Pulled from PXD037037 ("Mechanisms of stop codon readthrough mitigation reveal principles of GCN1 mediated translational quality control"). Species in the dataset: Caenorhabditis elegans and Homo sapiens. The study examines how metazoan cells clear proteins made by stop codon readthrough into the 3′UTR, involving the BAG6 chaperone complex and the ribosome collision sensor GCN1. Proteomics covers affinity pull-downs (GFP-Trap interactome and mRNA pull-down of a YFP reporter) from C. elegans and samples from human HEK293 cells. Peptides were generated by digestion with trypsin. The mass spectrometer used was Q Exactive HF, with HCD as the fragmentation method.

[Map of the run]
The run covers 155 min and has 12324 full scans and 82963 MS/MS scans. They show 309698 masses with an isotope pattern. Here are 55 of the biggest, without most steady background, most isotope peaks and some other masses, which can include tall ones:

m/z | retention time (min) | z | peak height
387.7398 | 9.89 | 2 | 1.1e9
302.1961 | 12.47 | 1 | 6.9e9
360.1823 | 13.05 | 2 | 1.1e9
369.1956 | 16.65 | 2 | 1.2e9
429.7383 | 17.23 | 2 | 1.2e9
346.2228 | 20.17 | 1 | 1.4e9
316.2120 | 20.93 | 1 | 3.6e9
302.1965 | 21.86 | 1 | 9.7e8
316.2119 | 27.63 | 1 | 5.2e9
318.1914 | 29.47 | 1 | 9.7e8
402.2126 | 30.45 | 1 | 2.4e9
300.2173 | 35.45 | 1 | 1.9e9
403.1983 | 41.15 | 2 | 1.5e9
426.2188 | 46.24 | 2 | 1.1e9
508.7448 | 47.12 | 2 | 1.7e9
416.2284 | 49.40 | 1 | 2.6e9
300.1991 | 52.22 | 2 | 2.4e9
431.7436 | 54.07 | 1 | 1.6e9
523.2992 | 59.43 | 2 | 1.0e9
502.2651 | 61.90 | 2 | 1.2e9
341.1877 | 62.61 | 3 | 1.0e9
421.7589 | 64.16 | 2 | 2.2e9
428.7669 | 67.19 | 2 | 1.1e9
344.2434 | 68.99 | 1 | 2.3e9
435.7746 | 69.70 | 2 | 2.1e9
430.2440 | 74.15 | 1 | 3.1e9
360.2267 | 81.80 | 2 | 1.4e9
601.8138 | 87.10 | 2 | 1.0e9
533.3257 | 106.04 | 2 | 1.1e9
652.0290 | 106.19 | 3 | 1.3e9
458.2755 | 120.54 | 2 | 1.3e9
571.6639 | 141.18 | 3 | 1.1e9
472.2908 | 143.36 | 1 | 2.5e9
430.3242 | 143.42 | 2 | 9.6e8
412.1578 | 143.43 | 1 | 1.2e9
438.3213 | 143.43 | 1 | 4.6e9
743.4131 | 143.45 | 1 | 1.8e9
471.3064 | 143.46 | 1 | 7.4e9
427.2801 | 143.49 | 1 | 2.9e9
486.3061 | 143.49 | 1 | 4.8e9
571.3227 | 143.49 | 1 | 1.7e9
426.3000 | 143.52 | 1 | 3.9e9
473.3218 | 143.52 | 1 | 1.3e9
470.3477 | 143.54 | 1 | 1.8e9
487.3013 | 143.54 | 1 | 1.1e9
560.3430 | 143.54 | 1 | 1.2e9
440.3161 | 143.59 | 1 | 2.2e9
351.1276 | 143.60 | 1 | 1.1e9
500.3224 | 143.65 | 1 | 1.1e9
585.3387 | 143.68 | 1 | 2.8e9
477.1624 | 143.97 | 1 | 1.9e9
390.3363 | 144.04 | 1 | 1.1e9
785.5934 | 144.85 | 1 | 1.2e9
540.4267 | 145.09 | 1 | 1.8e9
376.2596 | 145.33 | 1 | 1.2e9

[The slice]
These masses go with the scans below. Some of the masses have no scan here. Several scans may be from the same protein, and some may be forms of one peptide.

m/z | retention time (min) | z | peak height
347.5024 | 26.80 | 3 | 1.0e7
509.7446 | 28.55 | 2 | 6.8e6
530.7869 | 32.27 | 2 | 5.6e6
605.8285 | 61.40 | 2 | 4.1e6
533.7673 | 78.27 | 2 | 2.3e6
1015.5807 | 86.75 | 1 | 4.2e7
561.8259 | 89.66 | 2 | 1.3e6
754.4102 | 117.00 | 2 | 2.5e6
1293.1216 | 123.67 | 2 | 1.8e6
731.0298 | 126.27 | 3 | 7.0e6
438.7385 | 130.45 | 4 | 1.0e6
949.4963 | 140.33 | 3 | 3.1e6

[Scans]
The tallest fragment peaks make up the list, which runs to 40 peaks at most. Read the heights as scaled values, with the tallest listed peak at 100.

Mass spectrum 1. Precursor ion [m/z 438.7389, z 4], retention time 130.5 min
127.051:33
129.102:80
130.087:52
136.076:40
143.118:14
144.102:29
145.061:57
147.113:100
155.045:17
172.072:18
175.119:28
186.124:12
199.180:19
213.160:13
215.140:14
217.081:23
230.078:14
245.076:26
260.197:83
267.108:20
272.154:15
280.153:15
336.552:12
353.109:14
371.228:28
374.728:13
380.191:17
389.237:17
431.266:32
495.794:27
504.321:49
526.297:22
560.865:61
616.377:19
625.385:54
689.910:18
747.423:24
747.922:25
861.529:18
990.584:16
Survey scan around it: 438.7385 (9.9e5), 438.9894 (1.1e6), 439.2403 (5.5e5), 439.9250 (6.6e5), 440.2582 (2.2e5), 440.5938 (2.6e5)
Peptide call: SGNDEEIVRILHELK
How sure: 99%
Peak assignments:
127.051:33 b2-H2O+
129.102:80 y1-H2O+
130.087:52 y1-NH3+
136.076:40 unknown
143.118:14 unknown
144.102:29 unknown
145.061:57 b2+
147.113:100 y1+
155.045:17 unknown
172.072:18 internal GN
175.119:28 unknown
186.124:12 unknown
199.180:19 unknown
213.160:13 internal IV
215.140:14 unknown
217.081:23 internal DE-CO
230.078:14 internal ND
245.076:26 internal DE
260.197:83 y2+
267.108:20 internal HE
272.154:15 unknown
280.153:15 unknown
336.552:12 y8+++
353.109:14 unknown
371.228:28 y3-H2O+
374.728:13 unknown
380.191:17 internal LHE
389.237:17 y3+
431.266:32 unknown
495.794:27 unknown
504.321:49 y8++
526.297:22 y4+
560.865:61 y9++
616.377:19 y10-H2O++
625.385:54 y10++
689.910:18 y11++
747.423:24 y12++
747.922:25 y12++ 13C
861.529:18 unknown
990.584:16 unknown

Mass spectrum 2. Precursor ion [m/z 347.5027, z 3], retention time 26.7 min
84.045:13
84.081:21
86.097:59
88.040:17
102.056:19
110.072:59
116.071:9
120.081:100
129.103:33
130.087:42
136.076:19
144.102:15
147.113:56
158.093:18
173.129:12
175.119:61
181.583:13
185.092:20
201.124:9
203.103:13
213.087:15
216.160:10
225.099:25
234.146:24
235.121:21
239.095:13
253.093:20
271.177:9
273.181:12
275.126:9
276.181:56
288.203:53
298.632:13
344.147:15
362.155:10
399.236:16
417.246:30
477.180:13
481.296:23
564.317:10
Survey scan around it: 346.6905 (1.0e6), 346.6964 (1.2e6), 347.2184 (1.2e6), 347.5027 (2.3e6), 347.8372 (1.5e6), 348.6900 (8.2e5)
Peptide call: SHHDFELR
How sure: 99%
Peak assignments:
84.045:13 immonium E-H2O
84.081:21 unknown
86.097:59 immonium L/I
88.040:17 immonium D
102.056:19 immonium E
110.072:59 immonium H
116.071:9 unknown
120.081:100 immonium F
129.103:33 unknown
130.087:42 unknown
136.076:19 unknown
144.102:15 unknown
147.113:56 unknown
158.093:18 y1-NH3+
173.129:12 unknown
175.119:61 y1+
181.583:13 b3++
185.092:20 unknown
201.124:9 unknown
203.103:13 unknown
213.087:15 unknown
216.160:10 unknown
225.099:25 b2+
234.146:24 unknown
235.121:21 unknown
239.095:13 b4++
253.093:20 internal HD
271.177:9 y2-NH3+
273.181:12 unknown
275.126:9 internal HH
276.181:56 unknown
288.203:53 y2+
298.632:13 unknown
344.147:15 b3-H2O+
362.155:10 b3+
399.236:16 y3-H2O+
417.246:30 y3+
477.180:13 b4+
481.296:23 unknown
564.317:10 y4+

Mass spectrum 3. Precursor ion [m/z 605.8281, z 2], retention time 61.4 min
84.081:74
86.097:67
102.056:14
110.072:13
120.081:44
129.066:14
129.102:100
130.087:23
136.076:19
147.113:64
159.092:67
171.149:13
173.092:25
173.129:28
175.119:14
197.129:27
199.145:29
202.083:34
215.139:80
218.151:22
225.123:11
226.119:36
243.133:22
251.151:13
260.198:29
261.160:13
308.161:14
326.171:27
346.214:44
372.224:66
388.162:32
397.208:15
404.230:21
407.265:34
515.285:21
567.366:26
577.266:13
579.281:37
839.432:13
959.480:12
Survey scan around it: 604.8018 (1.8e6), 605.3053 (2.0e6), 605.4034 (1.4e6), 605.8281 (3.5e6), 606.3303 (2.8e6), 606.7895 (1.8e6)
Peptide call: KTDAYFLPQK
How sure: 45%
Peak assignments:
84.081:74 immonium K-NH3
86.097:67 immonium L/I
102.056:14 unknown
110.072:13 unknown
120.081:44 immonium F
129.066:14 unknown
129.102:100 y1-H2O+
130.087:23 y1-NH3+
136.076:19 immonium Y
147.113:64 y1+
159.092:67 unknown
171.149:13 unknown
173.092:25 unknown
173.129:28 unknown
175.119:14 unknown
197.129:27 unknown
199.145:29 unknown
202.083:34 unknown
215.139:80 unknown
218.151:22 unknown
225.123:11 unknown
226.119:36 unknown
243.133:22 unknown
251.151:13 unknown
260.198:29 unknown
261.160:13 unknown
308.161:14 unknown
326.171:27 unknown
346.214:44 unknown
372.224:66 y3+
388.162:32 unknown
397.208:15 unknown
404.230:21 unknown
407.265:34 unknown
515.285:21 unknown
567.366:26 unknown
577.266:13 unknown
579.281:37 b5+
839.432:13 b7+
959.480:12 unknown

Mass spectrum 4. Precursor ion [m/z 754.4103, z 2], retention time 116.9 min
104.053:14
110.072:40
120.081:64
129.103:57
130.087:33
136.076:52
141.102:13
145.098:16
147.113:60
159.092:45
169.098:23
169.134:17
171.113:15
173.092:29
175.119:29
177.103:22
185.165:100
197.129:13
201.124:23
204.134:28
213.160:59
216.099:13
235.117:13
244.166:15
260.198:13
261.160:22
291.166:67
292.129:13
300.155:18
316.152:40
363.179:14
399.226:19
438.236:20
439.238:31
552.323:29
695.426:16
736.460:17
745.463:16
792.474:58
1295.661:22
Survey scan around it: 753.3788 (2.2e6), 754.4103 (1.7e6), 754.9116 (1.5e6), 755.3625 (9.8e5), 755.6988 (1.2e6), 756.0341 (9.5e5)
Peptide call: VIADMWPHQGILK
How sure: 99%
Peak assignments:
104.053:14 immonium M
110.072:40 immonium H
120.081:64 unknown
129.103:57 y1-H2O+
130.087:33 y1-NH3+
136.076:52 unknown
141.102:13 unknown
145.098:16 unknown
147.113:60 y1+
159.092:45 immonium W
169.098:23 unknown
169.134:17 unknown
171.113:15 unknown
173.092:29 unknown
175.119:29 unknown
177.103:22 unknown
185.165:100 a2+
197.129:13 unknown
201.124:23 unknown
204.134:28 unknown
213.160:59 b2+
216.099:13 unknown
235.117:13 unknown
244.166:15 unknown
260.198:13 y2+
261.160:22 unknown
291.166:67 unknown
292.129:13 unknown
300.155:18 internal IAD
316.152:40 unknown
363.179:14 internal PHQ
399.226:19 b4+
438.236:20 unknown
439.238:31 unknown
552.323:29 unknown
695.426:16 y6+
736.460:17 unknown
745.463:16 unknown
792.474:58 y7+
1295.661:22 y11+

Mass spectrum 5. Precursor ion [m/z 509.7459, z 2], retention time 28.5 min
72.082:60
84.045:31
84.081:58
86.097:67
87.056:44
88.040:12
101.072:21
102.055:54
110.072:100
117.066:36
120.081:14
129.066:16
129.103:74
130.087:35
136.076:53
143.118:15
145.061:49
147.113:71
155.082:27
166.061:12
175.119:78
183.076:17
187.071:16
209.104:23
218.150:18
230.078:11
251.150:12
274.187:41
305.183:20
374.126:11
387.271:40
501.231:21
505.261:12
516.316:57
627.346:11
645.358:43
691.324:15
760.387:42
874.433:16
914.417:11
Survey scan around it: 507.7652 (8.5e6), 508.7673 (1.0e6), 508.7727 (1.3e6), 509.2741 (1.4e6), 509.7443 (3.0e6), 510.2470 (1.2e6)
Peptide call: SGNDEEIVR
How sure: 99%
Peak assignments:
72.082:60 immonium V
84.045:31 immonium E-H2O
84.081:58 unknown
86.097:67 immonium L/I
87.056:44 immonium N
88.040:12 immonium D
101.072:21 unknown
102.055:54 immonium E
110.072:100 unknown
117.066:36 a2+
120.081:14 unknown
129.066:16 unknown
129.103:74 unknown
130.087:35 unknown
136.076:53 unknown
143.118:15 unknown
145.061:49 b2+
147.113:71 unknown
155.082:27 unknown
166.061:12 unknown
175.119:78 y1+
183.076:17 unknown
187.071:16 unknown
209.104:23 unknown
218.150:18 unknown
230.078:11 internal ND
251.150:12 unknown
274.187:41 y2+
305.183:20 unknown
374.126:11 b4+
387.271:40 y3+
501.231:21 prec-NH3++
505.261:12 unknown
516.316:57 y4+
627.346:11 y5-H2O+
645.358:43 y5+
691.324:15 unknown
760.387:42 y6+
874.433:16 y7+
914.417:11 y8-NH3+

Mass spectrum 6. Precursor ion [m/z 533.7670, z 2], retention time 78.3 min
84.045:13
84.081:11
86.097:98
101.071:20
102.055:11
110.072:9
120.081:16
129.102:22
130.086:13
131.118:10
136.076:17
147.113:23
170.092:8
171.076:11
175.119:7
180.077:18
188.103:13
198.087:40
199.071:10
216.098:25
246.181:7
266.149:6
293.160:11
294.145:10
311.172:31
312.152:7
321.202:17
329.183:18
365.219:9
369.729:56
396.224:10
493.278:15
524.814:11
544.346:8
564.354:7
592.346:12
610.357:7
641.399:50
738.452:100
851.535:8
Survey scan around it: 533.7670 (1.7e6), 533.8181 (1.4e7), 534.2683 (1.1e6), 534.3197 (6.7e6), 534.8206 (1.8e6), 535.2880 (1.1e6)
Peptide call: IC(cam)ELAGEFK
How sure: 60%
Other possibilities: EIEMAQAFK [10%]
Peak assignments, taking the likeliest candidate:
84.045:13 immonium E-H2O
84.081:11 immonium K-NH3
86.097:98 immonium L/I
101.071:20 unknown
102.055:11 immonium E
110.072:9 unknown
120.081:16 immonium F
129.102:22 y1-H2O+
130.086:13 y1-NH3+
131.118:10 unknown
136.076:17 unknown
147.113:23 y1+
170.092:8 unknown
171.076:11 unknown
175.119:7 unknown
180.077:18 unknown
188.103:13 unknown
198.087:40 unknown
199.071:10 unknown
216.098:25 unknown
246.181:7 unknown
266.149:6 unknown
293.160:11 unknown
294.145:10 unknown
311.172:31 unknown
312.152:7 unknown
321.202:17 unknown
329.183:18 unknown
365.219:9 unknown
369.729:56 unknown
396.224:10 unknown
493.278:15 unknown
524.814:11 unknown
544.346:8 unknown
564.354:7 unknown
592.346:12 unknown
610.357:7 unknown
641.399:50 unknown
738.452:100 unknown
851.535:8 unknown
Probable second peptide in the scan: QSLPPGIQVK, charge 2, m/z 533.82; its peaks: b2+ at 216.10 | y2+ at 246.18 | b3+ at 329.18 | y5+ at 544.35 | y6+ at 641.40 | y7+ at 738.45 | y8+ at 851.54

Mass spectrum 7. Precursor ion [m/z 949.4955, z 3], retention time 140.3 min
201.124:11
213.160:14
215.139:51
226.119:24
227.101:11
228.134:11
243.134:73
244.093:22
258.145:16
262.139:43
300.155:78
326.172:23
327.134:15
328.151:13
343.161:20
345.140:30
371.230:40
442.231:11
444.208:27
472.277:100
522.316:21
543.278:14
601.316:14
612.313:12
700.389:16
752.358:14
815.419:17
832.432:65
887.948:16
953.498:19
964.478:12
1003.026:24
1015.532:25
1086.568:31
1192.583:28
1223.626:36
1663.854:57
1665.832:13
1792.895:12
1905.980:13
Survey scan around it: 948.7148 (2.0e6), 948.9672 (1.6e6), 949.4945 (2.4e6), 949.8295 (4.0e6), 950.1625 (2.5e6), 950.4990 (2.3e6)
Peptide call: LEGVTDQVVLEPETIHATVDVEPIDK
How sure: 99%
Peak assignments:
201.124:11 internal VT
213.160:14 internal VL
215.139:51 a2+
226.119:24 unknown
227.101:11 internal EP
228.134:11 internal QV
243.134:73 b2+
244.093:22 internal DQ
258.145:16 internal GVT
262.139:43 y2+
300.155:78 b3+
326.172:23 internal VEP
327.134:15 unknown
328.151:13 internal PET
343.161:20 internal DQV
345.140:30 internal TDQ
371.230:40 unknown
442.231:11 internal DQVV
444.208:27 internal VTDQ
472.277:100 y4+
522.316:21 unknown
543.278:14 unknown
601.316:14 y5+
612.313:12 y11++
700.389:16 y6+
752.358:14 unknown
815.419:17 y7+
832.432:65 y15++
887.948:16 y16-H2O++
953.498:19 y17++
964.478:12 unknown
1003.026:24 y18++
1015.532:25 y9+
1086.568:31 y10+
1192.583:28 unknown
1223.626:36 y11+
1663.854:57 y15+
1665.832:13 unknown
1792.895:12 y16+
1905.980:13 y17+

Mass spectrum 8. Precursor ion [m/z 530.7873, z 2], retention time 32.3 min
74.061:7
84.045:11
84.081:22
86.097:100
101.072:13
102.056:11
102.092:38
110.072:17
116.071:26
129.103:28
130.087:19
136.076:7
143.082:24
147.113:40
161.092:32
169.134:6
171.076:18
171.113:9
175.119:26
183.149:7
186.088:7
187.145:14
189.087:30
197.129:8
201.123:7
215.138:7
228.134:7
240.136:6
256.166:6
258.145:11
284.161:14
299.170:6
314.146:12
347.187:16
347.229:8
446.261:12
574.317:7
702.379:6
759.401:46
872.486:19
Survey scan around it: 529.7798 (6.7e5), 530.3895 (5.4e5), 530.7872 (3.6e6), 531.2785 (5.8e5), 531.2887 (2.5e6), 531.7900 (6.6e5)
Peptide call: STLGQQVAEK
How sure: 99%
Peak assignments:
74.061:7 immonium T
84.045:11 immonium E-H2O
84.081:22 immonium K-NH3
86.097:100 immonium L/I
101.072:13 immonium Q
102.056:11 immonium E
102.092:38 unknown
110.072:17 unknown
116.071:26 unknown
129.103:28 y1-H2O+
130.087:19 y1-NH3+
136.076:7 unknown
143.082:24 unknown
147.113:40 y1+
161.092:32 a2+
169.134:6 unknown
171.076:18 b2-H2O+
171.113:9 internal LG
175.119:26 unknown
183.149:7 unknown
186.088:7 internal GQ
187.145:14 internal TL-CO
189.087:30 b2+
197.129:8 internal TL-H2O
201.123:7 unknown
215.138:7 internal TL
228.134:7 internal QV
240.136:6 unknown
256.166:6 unknown
258.145:11 y2-H2O+
284.161:14 b3-H2O+
299.170:6 internal LGQ
314.146:12 internal GQQ
347.187:16 unknown
347.229:8 unknown
446.261:12 y4+
574.317:7 y5+
702.379:6 y6+
759.401:46 y7+
872.486:19 y8+

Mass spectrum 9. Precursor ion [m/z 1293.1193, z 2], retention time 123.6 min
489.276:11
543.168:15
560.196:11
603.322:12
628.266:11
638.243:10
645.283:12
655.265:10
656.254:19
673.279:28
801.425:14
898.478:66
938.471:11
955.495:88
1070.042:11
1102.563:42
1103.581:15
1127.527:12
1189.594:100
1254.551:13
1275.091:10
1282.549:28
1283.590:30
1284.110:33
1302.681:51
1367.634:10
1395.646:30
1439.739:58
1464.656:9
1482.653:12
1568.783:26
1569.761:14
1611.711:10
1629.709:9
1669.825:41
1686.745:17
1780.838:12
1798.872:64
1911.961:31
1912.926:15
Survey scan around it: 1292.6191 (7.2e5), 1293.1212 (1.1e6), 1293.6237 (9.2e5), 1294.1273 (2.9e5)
Peptide call: ASGDDNLIETEHLSFGPPTNSNIR at M+1
How sure: 99%
Peak assignments:
489.276:11 y4+
543.168:15 b6-NH3+
560.196:11 b6+
603.322:12 y5+
628.266:11 unknown
638.243:10 unknown
645.283:12 a7+
655.265:10 b7-H2O+
656.254:19 b7-NH3+
673.279:28 b7+
801.425:14 y7+
898.478:66 y8+
938.471:11 y9-NH3+
955.495:88 y9+
1070.042:11 y19++
1102.563:42 y10+
1103.581:15 unknown
1127.527:12 unknown
1189.594:100 y11+
1254.551:13 a12+
1275.091:10 unknown
1282.549:28 b12+
1283.590:30 unknown
1284.110:33 prec-NH3++
1302.681:51 y12+
1367.634:10 unknown
1395.646:30 b13+
1439.739:58 y13+
1464.656:9 b14-H2O+
1482.653:12 b14+
1568.783:26 y14+
1569.761:14 unknown
1611.711:10 b15-H2O+
1629.709:9 unknown
1669.825:41 y15+
1686.745:17 b16+
1780.838:12 y16-H2O+
1798.872:64 y16+
1911.961:31 y17+
1912.926:15 unknown

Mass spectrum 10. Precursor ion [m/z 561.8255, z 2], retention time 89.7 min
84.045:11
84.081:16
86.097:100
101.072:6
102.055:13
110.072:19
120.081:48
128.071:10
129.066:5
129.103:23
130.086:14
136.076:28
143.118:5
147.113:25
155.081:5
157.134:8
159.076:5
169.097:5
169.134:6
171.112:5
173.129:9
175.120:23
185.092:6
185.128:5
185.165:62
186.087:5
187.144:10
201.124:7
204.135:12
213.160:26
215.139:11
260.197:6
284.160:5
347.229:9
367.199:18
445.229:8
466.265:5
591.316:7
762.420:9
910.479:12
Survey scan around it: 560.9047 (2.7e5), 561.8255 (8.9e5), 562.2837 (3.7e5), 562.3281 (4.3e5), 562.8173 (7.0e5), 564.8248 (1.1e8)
Peptide call: VLTTELVYGK
How sure: 99%
Peak assignments:
84.045:11 immonium E-H2O
84.081:16 immonium K-NH3
86.097:100 immonium L/I
101.072:6 unknown
102.055:13 immonium E
110.072:19 unknown
120.081:48 unknown
128.071:10 unknown
129.066:5 unknown
129.103:23 y1-H2O+
130.086:14 y1-NH3+
136.076:28 immonium Y
143.118:5 unknown
147.113:25 y1+
155.081:5 unknown
157.134:8 unknown
159.076:5 unknown
169.097:5 unknown
169.134:6 unknown
171.112:5 unknown
173.129:9 unknown
175.120:23 unknown
185.092:6 unknown
185.128:5 unknown
185.165:62 a2+
186.087:5 unknown
187.144:10 internal LT-CO
201.124:7 unknown
204.135:12 y2+
213.160:26 b2+
215.139:11 internal LT
260.197:6 unknown
284.160:5 unknown
347.229:9 unknown
367.199:18 y3+
445.229:8 internal LTTE
466.265:5 y4+
591.316:7 unknown
762.420:9 unknown
910.479:12 y8+

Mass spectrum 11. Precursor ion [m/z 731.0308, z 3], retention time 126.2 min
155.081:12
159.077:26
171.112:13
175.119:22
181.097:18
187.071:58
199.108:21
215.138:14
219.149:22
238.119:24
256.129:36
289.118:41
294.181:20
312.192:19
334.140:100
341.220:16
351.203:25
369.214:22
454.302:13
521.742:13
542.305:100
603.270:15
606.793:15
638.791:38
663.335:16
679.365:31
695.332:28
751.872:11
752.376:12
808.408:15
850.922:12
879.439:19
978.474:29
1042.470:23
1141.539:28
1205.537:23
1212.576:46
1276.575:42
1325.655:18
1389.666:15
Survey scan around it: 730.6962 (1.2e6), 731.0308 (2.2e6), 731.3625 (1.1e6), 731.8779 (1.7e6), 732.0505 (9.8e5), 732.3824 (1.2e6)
Peptide call: no peptide assigned

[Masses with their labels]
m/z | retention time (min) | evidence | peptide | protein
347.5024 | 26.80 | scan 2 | SHHDFELR | pmp-5
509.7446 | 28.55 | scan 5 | SGNDEEIVR | pmp-5
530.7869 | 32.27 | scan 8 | STLGQQVAEK | E02H1.6
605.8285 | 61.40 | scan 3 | KTDAYFLPQK (only a guess) | pmp-5, if the peptide is right
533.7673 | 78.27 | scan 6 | IC(cam)ELAGEFK (uncertain) | E02H1.6, if the peptide is right
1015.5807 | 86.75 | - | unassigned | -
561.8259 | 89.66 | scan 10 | VLTTELVYGK | coq-8
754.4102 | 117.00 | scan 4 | VIADMWPHQGILK | pmp-5
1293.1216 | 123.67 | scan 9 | ASGDDNLIETEHLSFGPPTNSNIR at M+1 | pmp-5
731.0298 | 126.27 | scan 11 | unassigned | -
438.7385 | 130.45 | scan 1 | SGNDEEIVRILHELK | pmp-5
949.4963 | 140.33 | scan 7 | LEGVTDQVVLEPETIHATVDVEPIDK | coq-8

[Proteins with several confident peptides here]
- Scans 1, 2, 4, 5 and 9: 5 peptides of ABC transporter domain-containing protein (pmp-5, H2L034). These scans cover residues 372-395, 426-438, 477-491 and 574-581 of its 598 residues. Scan 3 may belong here too.
- Scans 7 and 10: 2 peptides of Atypical kinase coq-8, mitochondrial (coq-8, Q18486). These scans cover residues 216-241 and 541-550 of its 755 residues.